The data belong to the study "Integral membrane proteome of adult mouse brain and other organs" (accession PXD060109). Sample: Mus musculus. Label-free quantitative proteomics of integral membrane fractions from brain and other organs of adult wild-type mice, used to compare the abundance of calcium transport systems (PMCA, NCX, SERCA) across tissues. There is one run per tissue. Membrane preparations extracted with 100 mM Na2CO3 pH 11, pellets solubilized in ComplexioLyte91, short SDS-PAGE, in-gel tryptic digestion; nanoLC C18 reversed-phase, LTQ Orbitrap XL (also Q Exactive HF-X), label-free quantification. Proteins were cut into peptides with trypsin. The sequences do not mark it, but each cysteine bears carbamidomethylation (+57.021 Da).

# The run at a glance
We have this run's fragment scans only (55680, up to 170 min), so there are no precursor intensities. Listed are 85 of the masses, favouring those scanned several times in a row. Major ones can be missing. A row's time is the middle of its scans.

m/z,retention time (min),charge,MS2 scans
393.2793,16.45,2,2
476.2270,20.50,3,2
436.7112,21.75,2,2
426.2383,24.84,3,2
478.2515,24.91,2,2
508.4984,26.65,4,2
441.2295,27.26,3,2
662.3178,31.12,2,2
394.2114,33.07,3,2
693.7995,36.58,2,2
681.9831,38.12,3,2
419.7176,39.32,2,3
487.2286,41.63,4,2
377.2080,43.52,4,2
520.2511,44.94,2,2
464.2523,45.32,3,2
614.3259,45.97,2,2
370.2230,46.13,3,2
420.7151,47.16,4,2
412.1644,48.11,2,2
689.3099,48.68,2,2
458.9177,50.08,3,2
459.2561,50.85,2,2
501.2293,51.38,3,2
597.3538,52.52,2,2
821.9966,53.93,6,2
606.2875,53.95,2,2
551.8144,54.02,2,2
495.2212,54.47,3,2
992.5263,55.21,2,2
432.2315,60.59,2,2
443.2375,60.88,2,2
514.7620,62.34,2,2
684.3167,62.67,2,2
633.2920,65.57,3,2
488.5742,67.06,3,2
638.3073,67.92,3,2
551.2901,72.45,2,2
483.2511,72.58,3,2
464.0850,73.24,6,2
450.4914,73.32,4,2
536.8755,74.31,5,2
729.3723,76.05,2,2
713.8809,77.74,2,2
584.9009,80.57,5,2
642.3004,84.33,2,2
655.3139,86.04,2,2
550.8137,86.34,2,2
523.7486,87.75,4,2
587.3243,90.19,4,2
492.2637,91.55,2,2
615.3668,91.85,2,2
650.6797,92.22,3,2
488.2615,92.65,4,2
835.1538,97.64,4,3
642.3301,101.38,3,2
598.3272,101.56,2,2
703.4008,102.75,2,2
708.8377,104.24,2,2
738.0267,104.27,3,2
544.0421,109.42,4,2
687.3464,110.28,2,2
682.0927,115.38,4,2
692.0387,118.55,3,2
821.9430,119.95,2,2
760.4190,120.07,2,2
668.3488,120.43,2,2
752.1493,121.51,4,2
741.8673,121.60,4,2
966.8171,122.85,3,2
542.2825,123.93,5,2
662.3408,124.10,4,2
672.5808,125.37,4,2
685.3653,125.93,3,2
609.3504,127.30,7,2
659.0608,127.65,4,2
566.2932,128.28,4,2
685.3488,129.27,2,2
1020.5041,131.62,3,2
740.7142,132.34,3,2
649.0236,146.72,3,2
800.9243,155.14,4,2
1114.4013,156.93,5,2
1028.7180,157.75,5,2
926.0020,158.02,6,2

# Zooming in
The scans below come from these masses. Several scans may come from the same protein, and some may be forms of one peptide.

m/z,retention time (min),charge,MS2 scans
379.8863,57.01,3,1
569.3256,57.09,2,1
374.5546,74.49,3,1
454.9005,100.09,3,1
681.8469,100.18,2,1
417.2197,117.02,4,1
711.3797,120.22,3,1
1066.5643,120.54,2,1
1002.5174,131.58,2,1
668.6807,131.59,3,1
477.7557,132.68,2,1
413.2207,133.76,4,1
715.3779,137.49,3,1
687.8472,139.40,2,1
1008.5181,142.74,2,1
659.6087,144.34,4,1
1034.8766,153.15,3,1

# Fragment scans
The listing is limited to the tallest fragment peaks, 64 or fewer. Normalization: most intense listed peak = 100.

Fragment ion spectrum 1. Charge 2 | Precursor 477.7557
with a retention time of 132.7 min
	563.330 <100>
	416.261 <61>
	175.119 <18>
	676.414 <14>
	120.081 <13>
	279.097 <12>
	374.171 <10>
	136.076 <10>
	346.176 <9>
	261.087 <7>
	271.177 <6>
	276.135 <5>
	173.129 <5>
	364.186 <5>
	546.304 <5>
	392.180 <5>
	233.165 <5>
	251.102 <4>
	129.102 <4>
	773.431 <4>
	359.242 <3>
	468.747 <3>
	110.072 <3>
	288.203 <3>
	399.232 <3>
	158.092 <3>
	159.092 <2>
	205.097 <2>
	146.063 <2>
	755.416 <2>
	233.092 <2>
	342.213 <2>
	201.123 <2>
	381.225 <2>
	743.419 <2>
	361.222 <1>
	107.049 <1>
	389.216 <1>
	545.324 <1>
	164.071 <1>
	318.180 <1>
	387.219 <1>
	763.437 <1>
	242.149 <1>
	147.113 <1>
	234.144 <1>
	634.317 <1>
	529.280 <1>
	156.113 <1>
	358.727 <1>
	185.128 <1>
Match: (fo)-YSLFGALR 50%; else YS(fo)LFGALR 35%
From: NADH-ubiquinone oxidoreductase chain 1 (Mtnd1, P03888)
Fragment annotation (top candidate): 175.119 y1, 288.203 y2, 359.242 y3, 416.261 y4, 563.330 y5, 676.414 y6, 279.097 b2, 392.180 b3, 158.092 y1-NH3, 271.177 y2-NH3, 342.213 y3-NH3, 399.232 y4-NH3, 546.304 y5-NH3, 261.087 b2-H2O, 374.171 b3-H2O, 164.071 a1, 251.102 a2, 364.186 a3, 468.747 p-H2O++, 173.129 internal SL-CO, 185.128 internal AL, 201.123 internal SL, 205.097 internal FG, 242.149 internal GAL, 276.135 internal FGA, 318.180 internal LFG, 389.216 internal LFGA, 120.081 imm F, 136.076 imm Y

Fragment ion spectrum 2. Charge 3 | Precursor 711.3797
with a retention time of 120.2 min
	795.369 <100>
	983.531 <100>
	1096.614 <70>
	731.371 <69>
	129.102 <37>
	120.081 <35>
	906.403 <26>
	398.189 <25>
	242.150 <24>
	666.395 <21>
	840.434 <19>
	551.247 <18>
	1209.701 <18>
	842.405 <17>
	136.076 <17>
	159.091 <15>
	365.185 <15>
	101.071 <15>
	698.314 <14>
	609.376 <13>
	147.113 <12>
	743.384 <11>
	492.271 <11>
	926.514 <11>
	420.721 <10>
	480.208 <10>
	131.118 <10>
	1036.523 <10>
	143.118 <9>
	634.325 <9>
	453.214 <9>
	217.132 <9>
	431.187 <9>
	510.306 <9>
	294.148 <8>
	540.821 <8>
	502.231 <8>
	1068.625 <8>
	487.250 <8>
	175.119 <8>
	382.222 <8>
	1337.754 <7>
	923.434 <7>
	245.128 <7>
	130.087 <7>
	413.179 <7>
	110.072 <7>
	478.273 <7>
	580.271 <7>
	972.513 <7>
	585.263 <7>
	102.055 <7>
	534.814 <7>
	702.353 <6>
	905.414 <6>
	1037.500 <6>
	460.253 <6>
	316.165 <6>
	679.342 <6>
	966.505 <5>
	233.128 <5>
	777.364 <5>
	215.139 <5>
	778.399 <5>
Match: KGPNIVGPYGILQPFADAM(ox)K 99%
From: NADH-ubiquinone oxidoreductase chain 1 (Mtnd1, P03888)
Fragment annotation: 147.113 y1, 294.148 y2, 365.185 y3, 480.208 y4, 551.247 y5, 698.314 y6, 795.369 y7, 398.189 y7++, 923.434 y8, 1036.523 y9, 510.306 b5, 609.376 b6, 666.395 b7, 382.222 b8++, 926.514 b9, 983.531 b10, 492.271 b10++, 1096.614 b11, 1209.701 b12, 1337.754 b13, 129.102 y1-H2O, 130.087 y1-NH3, 487.250 y5-CH4SO, 731.371 y7-CH4SO, 777.364 y7-H2O, 905.414 y8-H2O, 906.403 y8-NH3, 453.214 y8-H2O++, 972.513 y9-CH4SO, 966.505 b10-NH3, 1068.625 a11, 217.132 internal PF-CO, 242.150 internal LQ, 245.128 internal PF, 316.165 internal PFA, 502.231 internal PFADA, 101.071 imm Q, 120.081 imm F, 136.076 imm Y

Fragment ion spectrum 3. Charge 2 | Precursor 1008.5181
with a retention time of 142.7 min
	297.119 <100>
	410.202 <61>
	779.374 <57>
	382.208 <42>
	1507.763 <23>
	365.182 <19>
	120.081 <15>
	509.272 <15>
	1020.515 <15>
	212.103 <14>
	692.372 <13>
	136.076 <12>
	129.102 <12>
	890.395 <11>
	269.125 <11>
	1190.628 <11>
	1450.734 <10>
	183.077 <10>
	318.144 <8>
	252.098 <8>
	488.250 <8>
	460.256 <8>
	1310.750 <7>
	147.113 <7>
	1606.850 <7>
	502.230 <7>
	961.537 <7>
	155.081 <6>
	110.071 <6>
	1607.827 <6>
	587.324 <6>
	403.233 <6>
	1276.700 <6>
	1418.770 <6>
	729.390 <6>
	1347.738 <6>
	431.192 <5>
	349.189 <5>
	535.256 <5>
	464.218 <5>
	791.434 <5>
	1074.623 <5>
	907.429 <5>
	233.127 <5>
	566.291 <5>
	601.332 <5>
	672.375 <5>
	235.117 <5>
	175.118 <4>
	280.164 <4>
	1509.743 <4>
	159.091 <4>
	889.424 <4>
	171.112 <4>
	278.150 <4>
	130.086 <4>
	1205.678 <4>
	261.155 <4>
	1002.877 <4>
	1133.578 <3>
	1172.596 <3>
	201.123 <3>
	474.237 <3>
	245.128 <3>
Match: (fo)-GPNIVGPYGILQPFADAMK 90%
From: NADH-ubiquinone oxidoreductase chain 1 (Mtnd1, P03888)
Fragment annotation: 147.113 y1, 278.150 y2, 349.189 y3, 464.218 y4, 535.256 y5, 779.374 y7, 907.429 y8, 1020.515 y9, 1190.628 y11, 1450.734 y13, 1507.763 y14, 1606.850 y15, 183.077 b2, 297.119 b3, 410.202 b4, 509.272 b5, 566.291 b6, 129.102 y1-H2O, 130.086 y1-NH3, 889.424 y8-H2O, 890.395 y8-NH3, 1172.596 y11-H2O, 155.081 a2, 269.125 a3, 382.208 a4, 171.112 internal GI, 212.103 internal PN, 245.128 internal PF, 318.144 internal GPY, 431.192 internal PFAD, 502.230 internal PFADA, 672.375 internal PYGILQ, 120.081 imm F, 136.076 imm Y

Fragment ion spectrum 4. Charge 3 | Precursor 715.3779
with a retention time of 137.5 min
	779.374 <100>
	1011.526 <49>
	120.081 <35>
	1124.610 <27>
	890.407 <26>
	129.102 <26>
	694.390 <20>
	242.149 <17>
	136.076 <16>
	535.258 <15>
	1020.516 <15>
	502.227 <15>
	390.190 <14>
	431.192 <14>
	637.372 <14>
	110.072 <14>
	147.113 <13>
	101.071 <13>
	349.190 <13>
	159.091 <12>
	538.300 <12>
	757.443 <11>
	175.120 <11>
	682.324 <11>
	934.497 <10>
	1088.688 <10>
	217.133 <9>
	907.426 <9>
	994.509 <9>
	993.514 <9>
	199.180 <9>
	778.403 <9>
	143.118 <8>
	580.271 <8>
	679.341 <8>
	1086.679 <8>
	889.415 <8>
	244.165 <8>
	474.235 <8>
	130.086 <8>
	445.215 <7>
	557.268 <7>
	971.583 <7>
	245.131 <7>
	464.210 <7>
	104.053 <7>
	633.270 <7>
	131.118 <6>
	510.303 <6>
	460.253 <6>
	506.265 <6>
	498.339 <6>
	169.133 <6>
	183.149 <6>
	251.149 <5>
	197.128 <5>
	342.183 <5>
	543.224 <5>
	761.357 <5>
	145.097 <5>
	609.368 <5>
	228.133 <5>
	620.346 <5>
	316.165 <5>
Match: no peptide assigned

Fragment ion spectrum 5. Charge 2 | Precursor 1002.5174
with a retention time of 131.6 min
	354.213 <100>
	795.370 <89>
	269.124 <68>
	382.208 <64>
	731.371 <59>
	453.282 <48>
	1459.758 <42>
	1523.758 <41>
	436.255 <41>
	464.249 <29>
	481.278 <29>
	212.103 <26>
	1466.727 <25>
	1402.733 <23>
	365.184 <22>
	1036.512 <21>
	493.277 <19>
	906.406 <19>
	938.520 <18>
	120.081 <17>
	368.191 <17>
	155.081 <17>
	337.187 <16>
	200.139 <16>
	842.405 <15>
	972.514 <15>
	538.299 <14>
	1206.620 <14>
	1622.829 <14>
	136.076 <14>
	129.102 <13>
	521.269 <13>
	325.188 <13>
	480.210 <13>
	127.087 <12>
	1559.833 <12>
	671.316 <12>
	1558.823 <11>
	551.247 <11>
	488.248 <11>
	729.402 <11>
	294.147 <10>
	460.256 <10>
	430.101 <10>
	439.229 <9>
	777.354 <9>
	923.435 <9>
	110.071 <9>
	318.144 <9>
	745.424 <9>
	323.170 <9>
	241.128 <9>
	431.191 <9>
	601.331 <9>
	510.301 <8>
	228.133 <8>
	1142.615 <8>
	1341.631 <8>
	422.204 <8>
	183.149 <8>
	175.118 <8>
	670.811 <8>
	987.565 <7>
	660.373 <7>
Relative to scan 2, this peptide measures about 128.10 Da lighter. Recurring here: that scan's y2, y3, y4, y5, y7, y8 and y9. Shifted by that mass: that scan's b5 to 382.208 (b4 here), b6 to 481.278 (b5 here), b7 to 538.299 (b6 here).
Match: GPNIVGPYGILQPFADAM(ox)K 99%
From: NADH-ubiquinone oxidoreductase chain 1 (Mtnd1, P03888)
Fragment annotation: 294.147 y2, 365.184 y3, 480.210 y4, 551.247 y5, 795.370 y7, 923.435 y8, 1036.512 y9, 1206.620 y11, 1466.727 y13, 1523.758 y14, 1622.829 y15, 155.081 b2, 269.124 b3, 382.208 b4, 481.278 b5, 538.299 b6, 129.102 y1-H2O, 731.371 y7-CH4SO, 777.354 y7-H2O, 906.406 y8-NH3, 972.514 y9-CH4SO, 1142.615 y11-CH4SO, 1402.733 y13-CH4SO, 1459.758 y14-CH4SO, 1558.823 y15-CH4SO, 464.249 b5-NH3, 521.269 b6-NH3, 127.087 a2, 241.128 a3, 354.213 a4, 453.282 a5, 510.301 a6, 200.139 internal NI-CO, 212.103 internal PN, 228.133 internal NI, 318.144 internal GPY, 325.188 internal PNI, 431.191 internal PFAD, 120.081 imm F, 136.076 imm Y, 1559.833 y15-CH4SO 13C

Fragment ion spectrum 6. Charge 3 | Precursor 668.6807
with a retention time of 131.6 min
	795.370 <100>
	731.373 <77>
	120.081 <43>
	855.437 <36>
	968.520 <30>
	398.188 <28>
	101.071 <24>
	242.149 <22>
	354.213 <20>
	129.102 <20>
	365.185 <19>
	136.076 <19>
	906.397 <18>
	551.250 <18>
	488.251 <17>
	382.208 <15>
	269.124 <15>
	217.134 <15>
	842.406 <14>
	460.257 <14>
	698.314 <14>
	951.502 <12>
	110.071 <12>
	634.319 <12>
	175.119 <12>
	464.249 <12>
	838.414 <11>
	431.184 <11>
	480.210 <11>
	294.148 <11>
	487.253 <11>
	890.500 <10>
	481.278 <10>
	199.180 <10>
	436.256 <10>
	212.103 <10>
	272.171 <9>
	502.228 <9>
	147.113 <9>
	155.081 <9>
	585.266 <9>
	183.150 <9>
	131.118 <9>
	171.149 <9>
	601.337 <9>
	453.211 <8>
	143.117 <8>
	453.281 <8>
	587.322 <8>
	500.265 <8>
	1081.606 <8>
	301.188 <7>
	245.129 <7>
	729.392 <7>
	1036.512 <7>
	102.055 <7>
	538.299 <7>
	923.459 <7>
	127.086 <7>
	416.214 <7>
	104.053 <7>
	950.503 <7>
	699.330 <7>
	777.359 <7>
Same neutral mass as scan 5, at another charge and at about the same time. The peaks in common include that scan's b5, b6, y2, y3, y4, y5, y7 and y9.
Match: GPNIVGPYGILQPFADAM(ox)K 99%
From: NADH-ubiquinone oxidoreductase chain 1 (Mtnd1, P03888)
Fragment annotation: 147.113 y1, 294.148 y2, 365.185 y3, 480.210 y4, 551.250 y5, 698.314 y6, 795.370 y7, 398.188 y7++, 1036.512 y9, 155.081 b2, 269.124 b3, 382.208 b4, 481.278 b5, 538.299 b6, 855.437 b9, 968.520 b10, 1081.606 b11, 129.102 y1-H2O, 301.188 y3-CH4SO, 416.214 y4-CH4SO, 487.253 y5-CH4SO, 634.319 y6-CH4SO, 731.373 y7-CH4SO, 777.359 y7-H2O, 906.397 y8-NH3, 453.211 y8-H2O++, 464.249 b5-NH3, 838.414 b9-NH3, 950.503 b10-H2O, 951.502 b10-NH3, 127.086 a2, 354.213 a4, 453.281 a5, 212.103 internal PN, 217.134 internal PF-CO, 242.149 internal LQ, 245.129 internal PF, 502.228 internal PFADA, 101.071 imm Q, 104.053 imm M, 120.081 imm F, 136.076 imm Y

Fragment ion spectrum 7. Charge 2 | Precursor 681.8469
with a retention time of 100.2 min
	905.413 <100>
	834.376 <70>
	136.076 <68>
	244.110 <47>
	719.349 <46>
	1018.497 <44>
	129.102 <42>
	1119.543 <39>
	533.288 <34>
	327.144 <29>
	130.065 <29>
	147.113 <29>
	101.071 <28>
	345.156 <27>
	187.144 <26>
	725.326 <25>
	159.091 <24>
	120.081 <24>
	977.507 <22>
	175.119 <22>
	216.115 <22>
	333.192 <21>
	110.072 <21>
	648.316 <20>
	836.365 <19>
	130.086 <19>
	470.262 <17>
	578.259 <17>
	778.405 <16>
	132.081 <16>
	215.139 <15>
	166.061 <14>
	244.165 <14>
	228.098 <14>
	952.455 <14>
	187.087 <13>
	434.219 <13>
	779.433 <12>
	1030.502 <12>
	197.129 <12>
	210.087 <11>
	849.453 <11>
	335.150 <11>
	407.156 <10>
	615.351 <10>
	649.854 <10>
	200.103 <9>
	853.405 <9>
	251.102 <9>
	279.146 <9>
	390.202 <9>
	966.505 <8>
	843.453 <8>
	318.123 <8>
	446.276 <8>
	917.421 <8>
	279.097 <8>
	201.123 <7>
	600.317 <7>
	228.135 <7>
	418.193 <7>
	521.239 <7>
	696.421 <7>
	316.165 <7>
Match: YDQLM(ox)HLLWK 99%
From: NADH-ubiquinone oxidoreductase chain 1 (Mtnd1, P03888)
Fragment annotation: 147.113 y1, 333.192 y2, 446.276 y3, 696.421 y5, 843.453 y6, 600.317 y9++, 279.097 b2, 407.156 b3, 917.421 b7, 1030.502 b8, 129.102 y1-H2O, 130.086 y1-NH3, 316.165 y2-NH3, 470.262 y7-NH3++, 966.505 b8-CH4SO, 251.102 a2, 101.071 imm Q, 110.072 imm H, 136.076 imm Y, 159.091 imm W
Likely interfering peptide: GWTLADADVVCR [z=2] - 175.119 y1, 244.110 b2, 335.150 y2, 345.156 b3, 434.219 y3, 533.288 y4, 648.316 y5, 719.349 y6, 834.376 y7, 905.413 y8, 1018.497 y9, 1119.543 y10

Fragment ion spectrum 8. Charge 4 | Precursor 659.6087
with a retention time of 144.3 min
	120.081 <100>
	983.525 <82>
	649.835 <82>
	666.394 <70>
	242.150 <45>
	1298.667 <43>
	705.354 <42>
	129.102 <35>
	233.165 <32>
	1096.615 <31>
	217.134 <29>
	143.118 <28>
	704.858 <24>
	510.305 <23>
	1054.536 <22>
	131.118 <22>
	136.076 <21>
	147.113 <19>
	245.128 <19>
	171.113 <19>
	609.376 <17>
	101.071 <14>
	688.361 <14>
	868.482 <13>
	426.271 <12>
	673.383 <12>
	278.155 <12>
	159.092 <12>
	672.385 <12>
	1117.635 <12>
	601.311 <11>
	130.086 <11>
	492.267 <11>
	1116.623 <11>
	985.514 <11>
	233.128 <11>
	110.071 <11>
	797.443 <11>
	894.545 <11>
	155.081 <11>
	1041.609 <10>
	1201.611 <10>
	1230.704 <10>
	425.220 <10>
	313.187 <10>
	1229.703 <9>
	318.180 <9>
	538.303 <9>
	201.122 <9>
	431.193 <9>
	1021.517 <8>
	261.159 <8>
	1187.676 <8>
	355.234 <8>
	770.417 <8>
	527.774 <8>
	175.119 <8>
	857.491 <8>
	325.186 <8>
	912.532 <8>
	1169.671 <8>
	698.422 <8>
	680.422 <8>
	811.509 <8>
Relative to scan 2, the neutral mass is about 503.29 Da heavier. Shared peaks include scan 2's b5, b6, b7, b10, b10++, b11 and y1. Moved by the same mass: that scan's y2 to 797.443 (y6 here), y3 to 868.482 (y7 here), y5 to 1054.536 (y9 here), y6 to 1201.611 (y10 here), y7 to 1298.667 (y11 here).
Match: KGPNIVGPYGILQPFADAMKLFMK 99%
From: NADH-ubiquinone oxidoreductase chain 1 (Mtnd1, P03888)
Fragment annotation: 147.113 y1, 278.155 y2, 425.220 y3, 538.303 y4, 797.443 y6, 868.482 y7, 1054.536 y9, 527.774 y9++, 1201.611 y10, 601.311 y10++, 1298.667 y11, 649.835 y11++, 770.417 y13++, 510.305 b5, 609.376 b6, 666.394 b7, 983.525 b10, 492.267 b10++, 1096.615 b11, 985.514 b19++, 129.102 y1-H2O, 130.086 y1-NH3, 704.858 y12-H2O++, 705.354 y12-NH3++, 325.186 b7-NH3++, 143.118 internal GI-CO, 155.081 internal GP, 171.113 internal GI, 217.134 internal PF-CO, 233.165 internal LF-CO, 242.150 internal LQ, 245.128 internal PF, 261.159 internal LF, 355.234 internal ILQ, 431.193 internal PFAD, 101.071 imm Q, 120.081 imm F, 136.076 imm Y

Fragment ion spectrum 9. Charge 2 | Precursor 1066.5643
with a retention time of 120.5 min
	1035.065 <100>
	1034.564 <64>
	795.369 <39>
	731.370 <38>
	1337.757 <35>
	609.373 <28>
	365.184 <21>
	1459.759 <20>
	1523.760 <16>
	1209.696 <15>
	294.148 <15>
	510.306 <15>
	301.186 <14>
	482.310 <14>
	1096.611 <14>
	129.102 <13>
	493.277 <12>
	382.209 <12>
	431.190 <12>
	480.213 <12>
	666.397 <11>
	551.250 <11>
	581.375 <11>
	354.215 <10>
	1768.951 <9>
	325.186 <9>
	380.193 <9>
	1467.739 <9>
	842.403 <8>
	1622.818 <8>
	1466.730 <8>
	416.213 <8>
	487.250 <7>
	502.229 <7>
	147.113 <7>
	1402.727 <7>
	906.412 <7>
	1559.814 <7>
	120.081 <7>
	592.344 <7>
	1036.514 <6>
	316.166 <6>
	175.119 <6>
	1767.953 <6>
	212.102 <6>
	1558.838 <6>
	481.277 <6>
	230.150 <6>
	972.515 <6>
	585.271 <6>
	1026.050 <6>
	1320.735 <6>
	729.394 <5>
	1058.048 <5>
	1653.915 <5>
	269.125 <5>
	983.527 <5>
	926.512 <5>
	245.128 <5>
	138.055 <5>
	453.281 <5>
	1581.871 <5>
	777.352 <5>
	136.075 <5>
The same neutral mass as scan 2, in a different charge state and at about the same time. Recurring here: that scan's b13, y1, y2, y3, y4, y5, y7 and y9.
Match: KGPNIVGPYGILQPFADAM(ox)K 99%
From: NADH-ubiquinone oxidoreductase chain 1 (Mtnd1, P03888)
Fragment annotation: 147.113 y1, 294.148 y2, 365.184 y3, 480.213 y4, 551.250 y5, 795.369 y7, 1036.514 y9, 1466.730 y13, 1523.760 y14, 1622.818 y15, 510.306 b5, 609.373 b6, 666.397 b7, 926.512 b9, 983.527 b10, 1096.611 b11, 1209.696 b12, 1337.757 b13, 1581.871 b15, 1767.953 b17, 129.102 y1-H2O, 230.150 y2-CH4SO, 301.186 y3-CH4SO, 416.213 y4-CH4SO, 487.250 y5-CH4SO, 731.370 y7-CH4SO, 777.352 y7-H2O, 906.412 y8-NH3, 972.515 y9-CH4SO, 1402.727 y13-CH4SO, 1459.759 y14-CH4SO, 380.193 b4-NH3, 493.277 b5-NH3, 592.344 b6-NH3, 1320.735 b13-NH3, 482.310 a5, 581.375 a6, 1034.564 p-CH4SO++, 1058.048 p-NH3++, 212.102 internal PN, 245.128 internal PF, 269.125 internal GPN, 316.166 internal PFA, 325.186 internal PNI, 382.209 internal GPNI, 431.190 internal PFAD, 481.277 internal PNIVG, 502.229 internal PFADA, 120.081 imm F, 136.075 imm Y, 1035.065 p-CH4SO++ 13C, 1467.739 y13 13C, 1768.951 b17 13C

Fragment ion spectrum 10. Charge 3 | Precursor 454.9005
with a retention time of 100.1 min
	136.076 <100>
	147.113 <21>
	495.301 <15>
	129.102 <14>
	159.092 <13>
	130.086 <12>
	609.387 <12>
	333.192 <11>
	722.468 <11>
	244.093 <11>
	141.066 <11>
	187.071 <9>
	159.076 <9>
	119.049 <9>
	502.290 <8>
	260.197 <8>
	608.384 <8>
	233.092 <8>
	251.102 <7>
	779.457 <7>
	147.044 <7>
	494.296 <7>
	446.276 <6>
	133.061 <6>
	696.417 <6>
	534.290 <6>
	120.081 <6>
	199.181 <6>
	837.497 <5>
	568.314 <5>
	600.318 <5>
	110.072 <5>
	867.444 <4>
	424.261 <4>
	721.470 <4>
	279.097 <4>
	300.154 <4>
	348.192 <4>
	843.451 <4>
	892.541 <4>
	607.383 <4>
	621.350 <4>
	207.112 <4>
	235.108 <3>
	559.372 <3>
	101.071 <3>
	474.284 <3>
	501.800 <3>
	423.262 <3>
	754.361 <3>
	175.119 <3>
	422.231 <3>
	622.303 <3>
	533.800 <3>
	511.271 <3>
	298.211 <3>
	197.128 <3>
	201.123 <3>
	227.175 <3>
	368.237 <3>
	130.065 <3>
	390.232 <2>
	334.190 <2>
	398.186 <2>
The same neutral mass as scan 7, at another charge and at about the same time. Recurring here: scan 7's b2, y1, y2, y3, y5, y6 and y9++.
Match: YDQLM(ox)HLLWK 99%
From: NADH-ubiquinone oxidoreductase chain 1 (Mtnd1, P03888)
Fragment annotation: 147.113 y1, 333.192 y2, 446.276 y3, 696.417 y5, 843.451 y6, 422.231 y6++, 600.318 y9++, 279.097 b2, 129.102 y1-H2O, 130.086 y1-NH3, 779.457 y6-CH4SO, 390.232 y6-CH4SO++, 892.541 y7-CH4SO, 534.290 y8-NH3++, 568.314 y9-CH4SO++, 251.102 a2, 199.181 internal LL-CO, 227.175 internal LL, 244.093 internal DQ, 398.186 internal LM(ox)H, 511.271 internal LM(ox)HL, 101.071 imm Q, 110.072 imm H, 136.076 imm Y, 159.092 imm W
Likely interfering peptide: ADLIAYLK [z=2] - 187.071 b2, 260.197 y2, 300.154 b3, 423.262 y3, 494.296 y4, 607.383 y5

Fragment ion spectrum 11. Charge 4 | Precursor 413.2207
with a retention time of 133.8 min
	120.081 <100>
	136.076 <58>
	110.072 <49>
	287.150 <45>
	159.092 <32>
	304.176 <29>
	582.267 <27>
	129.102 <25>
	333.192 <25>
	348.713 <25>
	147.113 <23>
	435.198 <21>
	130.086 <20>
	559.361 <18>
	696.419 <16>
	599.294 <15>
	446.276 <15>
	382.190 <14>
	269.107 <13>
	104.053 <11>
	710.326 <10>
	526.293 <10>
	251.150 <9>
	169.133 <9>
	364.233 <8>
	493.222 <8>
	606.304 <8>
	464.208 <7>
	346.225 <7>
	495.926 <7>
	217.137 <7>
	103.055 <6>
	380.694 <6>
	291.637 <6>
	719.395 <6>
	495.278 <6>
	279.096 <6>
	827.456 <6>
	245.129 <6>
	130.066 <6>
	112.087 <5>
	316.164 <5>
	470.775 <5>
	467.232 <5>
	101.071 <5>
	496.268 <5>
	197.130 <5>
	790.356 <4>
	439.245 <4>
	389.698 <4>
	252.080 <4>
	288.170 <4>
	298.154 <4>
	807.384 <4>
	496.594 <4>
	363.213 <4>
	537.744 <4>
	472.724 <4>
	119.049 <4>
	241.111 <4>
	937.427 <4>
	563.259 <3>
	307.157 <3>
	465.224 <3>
Compared with scan 10, the neutral mass is about 287.17 Da heavier. Recurring here: that scan's y1, y2, y3 and y5.
Match: FRYDQLMHLLWK 99%
From: NADH-ubiquinone oxidoreductase chain 1 (Mtnd1, P03888)
Fragment annotation: 147.113 y1, 333.192 y2, 446.276 y3, 559.361 y4, 696.419 y5, 348.713 y5++, 827.456 y6, 470.775 y7++, 304.176 b2, 582.267 b4, 291.637 b4++, 710.326 b5, 129.102 y1-H2O, 130.086 y1-NH3, 316.164 y2-NH3, 526.293 y8-NH3++, 287.150 b2-NH3, 937.427 b7-NH3, 537.744 b8-NH3++, 439.245 a3, 241.111 internal MH-CO, 251.150 internal HL, 269.107 internal MH, 279.096 internal YD, 364.233 internal HLL, 382.190 internal LMH, 435.198 internal RYD, 495.278 internal LMHL, 563.259 internal RYDQ, 101.071 imm Q, 104.053 imm M, 110.072 imm H, 112.087 imm R-NH3, 120.081 imm F, 136.076 imm Y, 159.092 imm W

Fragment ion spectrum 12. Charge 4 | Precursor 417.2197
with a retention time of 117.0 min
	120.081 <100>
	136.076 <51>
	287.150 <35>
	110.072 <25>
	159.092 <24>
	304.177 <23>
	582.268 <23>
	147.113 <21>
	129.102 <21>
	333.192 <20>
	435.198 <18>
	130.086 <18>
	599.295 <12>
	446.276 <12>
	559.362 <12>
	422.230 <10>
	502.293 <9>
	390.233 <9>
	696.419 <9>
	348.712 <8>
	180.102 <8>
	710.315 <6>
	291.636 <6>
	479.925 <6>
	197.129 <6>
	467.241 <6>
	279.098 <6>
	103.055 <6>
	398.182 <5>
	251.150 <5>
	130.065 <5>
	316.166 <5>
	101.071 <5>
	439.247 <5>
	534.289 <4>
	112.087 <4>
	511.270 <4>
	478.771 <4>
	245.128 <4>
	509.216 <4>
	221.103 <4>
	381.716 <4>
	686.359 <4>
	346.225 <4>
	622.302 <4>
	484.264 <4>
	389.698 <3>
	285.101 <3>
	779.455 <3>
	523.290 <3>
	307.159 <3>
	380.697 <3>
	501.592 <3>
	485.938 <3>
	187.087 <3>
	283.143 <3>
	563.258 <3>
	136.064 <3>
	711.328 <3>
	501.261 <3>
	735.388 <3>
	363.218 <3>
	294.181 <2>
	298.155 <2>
Relative to scan 11, this peptide measures about 16.00 Da heavier. The peaks in common include scan 11's b4++, b5, y1, y2, y3, y4, y5 and y5++. Moved by the same mass, divided by the ion's charge: that scan's y7++ to 478.771.
Match: FRYDQLM(ox)HLLWK 99%
From: NADH-ubiquinone oxidoreductase chain 1 (Mtnd1, P03888)
Fragment annotation: 147.113 y1, 333.192 y2, 446.276 y3, 559.362 y4, 696.419 y5, 348.712 y5++, 422.230 y6++, 478.771 y7++, 304.177 b2, 467.241 b3, 582.268 b4, 291.636 b4++, 710.315 b5, 129.102 y1-H2O, 130.086 y1-NH3, 316.166 y2-NH3, 779.455 y6-CH4SO, 390.233 y6-CH4SO++, 534.289 y8-NH3++, 287.150 b2-NH3, 439.247 a3, 251.150 internal HL, 279.098 internal YD, 285.101 internal M(ox)H, 398.182 internal LM(ox)H, 435.198 internal RYD, 511.270 internal LM(ox)HL, 563.258 internal RYDQ, 101.071 imm Q, 110.072 imm H, 112.087 imm R-NH3, 120.081 imm F, 136.076 imm Y, 159.092 imm W

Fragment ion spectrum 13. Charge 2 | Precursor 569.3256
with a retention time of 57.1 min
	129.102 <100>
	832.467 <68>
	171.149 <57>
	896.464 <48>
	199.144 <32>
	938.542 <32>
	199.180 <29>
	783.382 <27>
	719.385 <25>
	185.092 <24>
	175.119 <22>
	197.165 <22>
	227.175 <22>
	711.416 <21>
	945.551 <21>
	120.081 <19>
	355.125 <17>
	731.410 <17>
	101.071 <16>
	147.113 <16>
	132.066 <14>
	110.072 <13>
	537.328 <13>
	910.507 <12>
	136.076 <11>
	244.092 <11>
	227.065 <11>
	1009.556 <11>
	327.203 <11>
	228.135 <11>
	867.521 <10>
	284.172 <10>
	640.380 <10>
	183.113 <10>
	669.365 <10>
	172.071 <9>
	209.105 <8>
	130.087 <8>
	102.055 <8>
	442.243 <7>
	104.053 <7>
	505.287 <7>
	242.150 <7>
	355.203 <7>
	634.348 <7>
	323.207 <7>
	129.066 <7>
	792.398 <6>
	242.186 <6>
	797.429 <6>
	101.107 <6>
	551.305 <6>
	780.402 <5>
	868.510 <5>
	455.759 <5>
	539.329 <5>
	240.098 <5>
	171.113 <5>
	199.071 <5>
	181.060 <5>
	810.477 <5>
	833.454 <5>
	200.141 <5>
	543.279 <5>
Match: KILGYM(ox)QLR 90%
From: NADH-ubiquinone oxidoreductase chain 1 (Mtnd1, P03888)
Fragment annotation: 175.119 y1, 783.382 y6, 896.464 y7, 1009.556 y8, 505.287 y8++, 242.186 b2, 719.385 y6-CH4SO, 832.467 y7-CH4SO, 945.551 y8-CH4SO, 101.107 a1, 537.328 p-CH4SO++, 101.071 imm Q, 104.053 imm M, 136.076 imm Y

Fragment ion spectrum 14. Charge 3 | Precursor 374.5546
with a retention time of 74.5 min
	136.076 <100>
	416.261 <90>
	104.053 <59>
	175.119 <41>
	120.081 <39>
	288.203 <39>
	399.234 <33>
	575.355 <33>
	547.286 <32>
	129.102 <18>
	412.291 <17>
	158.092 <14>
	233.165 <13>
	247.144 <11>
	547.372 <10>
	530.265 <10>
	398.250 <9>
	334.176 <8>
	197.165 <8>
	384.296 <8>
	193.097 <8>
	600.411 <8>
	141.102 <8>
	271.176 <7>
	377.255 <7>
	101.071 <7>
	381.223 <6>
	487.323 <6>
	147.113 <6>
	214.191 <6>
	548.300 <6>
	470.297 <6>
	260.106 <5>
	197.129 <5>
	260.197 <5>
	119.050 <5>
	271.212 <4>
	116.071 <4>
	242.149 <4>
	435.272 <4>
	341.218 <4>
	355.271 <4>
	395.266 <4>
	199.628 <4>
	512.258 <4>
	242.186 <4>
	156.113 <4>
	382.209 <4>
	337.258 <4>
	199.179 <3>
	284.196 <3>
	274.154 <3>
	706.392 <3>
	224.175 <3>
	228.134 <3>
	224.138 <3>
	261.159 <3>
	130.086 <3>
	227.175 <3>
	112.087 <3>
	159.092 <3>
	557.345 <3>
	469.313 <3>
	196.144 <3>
Match: KILGYMQLR 99%
From: NADH-ubiquinone oxidoreductase chain 1 (Mtnd1, P03888)
Fragment annotation: 175.119 y1, 288.203 y2, 416.261 y3, 274.154 y4++, 242.186 b2, 355.271 b3, 412.291 b4, 575.355 b5, 706.392 b6, 158.092 y1-NH3, 271.176 y2-NH3, 398.250 y3-H2O, 399.234 y3-NH3, 224.175 b2-H2O, 337.258 b3-H2O, 395.266 b4-NH3, 557.345 b5-H2O, 214.191 a2, 384.296 a4, 199.179 internal IL-CO, 227.175 internal IL, 242.149 internal QL, 260.106 internal MQ, 284.196 internal ILG, 334.176 internal LGY, 101.071 imm Q, 104.053 imm M, 112.087 imm R-NH3, 136.076 imm Y

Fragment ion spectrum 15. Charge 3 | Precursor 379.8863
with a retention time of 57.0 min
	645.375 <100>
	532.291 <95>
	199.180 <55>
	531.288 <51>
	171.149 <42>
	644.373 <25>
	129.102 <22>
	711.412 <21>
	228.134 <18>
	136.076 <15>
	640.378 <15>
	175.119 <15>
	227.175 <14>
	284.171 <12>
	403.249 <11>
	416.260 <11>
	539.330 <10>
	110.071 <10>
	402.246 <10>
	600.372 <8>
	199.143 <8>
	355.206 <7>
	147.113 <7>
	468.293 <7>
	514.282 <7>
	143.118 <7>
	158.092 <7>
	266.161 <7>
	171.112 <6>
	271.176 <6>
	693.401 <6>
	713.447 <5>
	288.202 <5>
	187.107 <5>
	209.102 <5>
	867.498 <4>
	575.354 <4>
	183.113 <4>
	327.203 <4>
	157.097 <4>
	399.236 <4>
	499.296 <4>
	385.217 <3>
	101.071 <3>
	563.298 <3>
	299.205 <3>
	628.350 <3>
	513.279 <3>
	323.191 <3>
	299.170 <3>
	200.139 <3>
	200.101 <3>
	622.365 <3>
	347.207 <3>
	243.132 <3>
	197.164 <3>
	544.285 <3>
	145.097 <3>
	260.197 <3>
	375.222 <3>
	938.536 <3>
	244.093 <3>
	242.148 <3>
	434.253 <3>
Relative to scan 14, this peptide measures about 16.00 Da heavier. The peaks in common include scan 14's b5, y1, y2 and y3.
Match: KILGYM(ox)QLR 90%
From: NADH-ubiquinone oxidoreductase chain 1 (Mtnd1, P03888)
Fragment annotation: 175.119 y1, 288.202 y2, 416.260 y3, 563.298 y4, 575.354 b5, 158.092 y1-NH3, 271.176 y2-NH3, 399.236 y3-NH3, 499.296 y4-CH4SO, 101.071 imm Q, 136.076 imm Y

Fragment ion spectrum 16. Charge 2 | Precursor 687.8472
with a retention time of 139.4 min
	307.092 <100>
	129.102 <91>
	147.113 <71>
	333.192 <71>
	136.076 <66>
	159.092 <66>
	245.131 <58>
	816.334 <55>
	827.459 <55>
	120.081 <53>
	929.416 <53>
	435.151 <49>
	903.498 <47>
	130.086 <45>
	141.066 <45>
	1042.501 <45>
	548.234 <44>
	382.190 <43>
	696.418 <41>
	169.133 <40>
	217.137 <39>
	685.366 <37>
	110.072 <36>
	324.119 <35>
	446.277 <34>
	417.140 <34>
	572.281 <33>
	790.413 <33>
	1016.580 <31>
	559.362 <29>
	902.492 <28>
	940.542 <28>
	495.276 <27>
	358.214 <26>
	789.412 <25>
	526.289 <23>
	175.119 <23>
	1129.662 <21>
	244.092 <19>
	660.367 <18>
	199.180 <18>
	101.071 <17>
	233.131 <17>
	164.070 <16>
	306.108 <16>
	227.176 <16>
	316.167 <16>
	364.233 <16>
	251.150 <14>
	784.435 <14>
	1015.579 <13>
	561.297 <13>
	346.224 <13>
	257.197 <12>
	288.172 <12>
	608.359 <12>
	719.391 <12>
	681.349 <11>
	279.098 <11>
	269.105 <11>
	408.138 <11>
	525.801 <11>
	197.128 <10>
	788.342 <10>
Against scan 10, the neutral mass is about 12.00 Da heavier. Shared peaks include that scan's y1, y2, y3 and y5.
Match: (fo)-YDQLMHLLWK 85%
From: NADH-ubiquinone oxidoreductase chain 1 (Mtnd1, P03888)
Fragment annotation: 147.113 y1, 333.192 y2, 446.277 y3, 559.362 y4, 696.418 y5, 827.459 y6, 940.542 y7, 307.092 b2, 435.151 b3, 548.234 b4, 816.334 b6, 929.416 b7, 1042.501 b8, 129.102 y1-H2O, 130.086 y1-NH3, 316.167 y2-NH3, 526.289 y8-NH3++, 417.140 b3-H2O, 164.070 a1, 279.098 a2, 788.342 a6, 199.180 internal LL-CO, 217.137 internal LM-CO, 227.176 internal LL, 244.092 internal DQ, 245.131 internal LM, 251.150 internal HL, 269.105 internal MH, 364.233 internal HLL, 382.190 internal LMH, 495.276 internal LMHL, 101.071 imm Q, 110.072 imm H, 136.076 imm Y, 159.092 imm W

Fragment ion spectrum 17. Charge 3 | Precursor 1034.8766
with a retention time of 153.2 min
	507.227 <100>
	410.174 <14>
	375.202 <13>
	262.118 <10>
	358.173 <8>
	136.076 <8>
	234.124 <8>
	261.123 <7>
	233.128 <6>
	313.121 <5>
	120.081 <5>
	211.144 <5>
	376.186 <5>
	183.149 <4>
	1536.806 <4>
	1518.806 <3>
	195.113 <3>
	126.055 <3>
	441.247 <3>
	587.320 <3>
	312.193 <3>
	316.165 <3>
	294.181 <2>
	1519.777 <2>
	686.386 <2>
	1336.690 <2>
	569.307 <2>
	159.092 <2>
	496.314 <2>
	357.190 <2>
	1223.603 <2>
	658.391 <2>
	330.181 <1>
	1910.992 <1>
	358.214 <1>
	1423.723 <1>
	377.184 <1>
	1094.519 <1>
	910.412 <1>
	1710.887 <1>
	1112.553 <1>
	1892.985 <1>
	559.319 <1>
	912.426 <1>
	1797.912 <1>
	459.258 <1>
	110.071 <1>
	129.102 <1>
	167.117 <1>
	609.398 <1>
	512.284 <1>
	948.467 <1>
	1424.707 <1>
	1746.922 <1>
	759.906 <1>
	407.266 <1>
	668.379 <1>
Match: NFLPLTLALCMWHISLPIFTAGVPPYM 90%
From: NADH-ubiquinone oxidoreductase chain 1 (Mtnd1, P03888)
Fragment annotation: 313.121 y2, 410.174 y3, 507.227 y4, 262.118 b2, 375.202 b3, 686.386 b6, 1710.887 b14, 1797.912 b15, 1910.992 b16, 357.190 b3-H2O, 358.173 b3-NH3, 668.379 b6-H2O, 1892.985 b16-H2O, 234.124 a2, 658.391 a6, 167.117 internal PP-CO, 183.149 internal LP-CO, 195.113 internal PP, 211.144 internal LP, 233.128 internal PY-CO, 261.123 internal PY, 294.181 internal VPP, 312.193 internal PLT, 358.214 internal FLP, 377.184 internal FTAG, 459.258 internal PIFT, 496.314 internal PLTLA, 587.320 internal PIFTAG, 609.398 internal PLTLAL, 110.071 imm H, 120.081 imm F, 136.076 imm Y, 159.092 imm W

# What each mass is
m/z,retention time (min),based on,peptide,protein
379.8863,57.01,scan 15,KILGYM(ox)QLR,Mtnd1
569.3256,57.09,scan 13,KILGYM(ox)QLR,Mtnd1
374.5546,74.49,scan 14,KILGYMQLR,Mtnd1
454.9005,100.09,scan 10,YDQLM(ox)HLLWK,Mtnd1
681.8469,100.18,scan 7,YDQLM(ox)HLLWK,Mtnd1
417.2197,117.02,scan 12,FRYDQLM(ox)HLLWK,Mtnd1
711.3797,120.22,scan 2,KGPNIVGPYGILQPFADAM(ox)K,Mtnd1
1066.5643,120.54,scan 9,KGPNIVGPYGILQPFADAM(ox)K,Mtnd1
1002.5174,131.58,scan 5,GPNIVGPYGILQPFADAM(ox)K,Mtnd1
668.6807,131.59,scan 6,GPNIVGPYGILQPFADAM(ox)K,Mtnd1
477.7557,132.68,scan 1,(fo)-YSLFGALR (site uncertain),Mtnd1
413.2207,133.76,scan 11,FRYDQLMHLLWK,Mtnd1
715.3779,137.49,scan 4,not assigned,-
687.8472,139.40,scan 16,(fo)-YDQLMHLLWK,Mtnd1
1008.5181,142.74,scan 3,(fo)-GPNIVGPYGILQPFADAMK,Mtnd1
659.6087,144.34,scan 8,KGPNIVGPYGILQPFADAMKLFMK,Mtnd1
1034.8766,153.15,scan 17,NFLPLTLALCMWHISLPIFTAGVPPYM,Mtnd1

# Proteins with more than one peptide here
- Scans 1, 2, 3, 5, 6, 7, 8, 9, 10, 11, 12, 13, 14, 15, 16 and 17: 8 peptides of NADH-ubiquinone oxidoreductase chain 1 (Mtnd1, P03888). These scans cover residues 26-58, 127-134 and 280-318 of its 318 residues.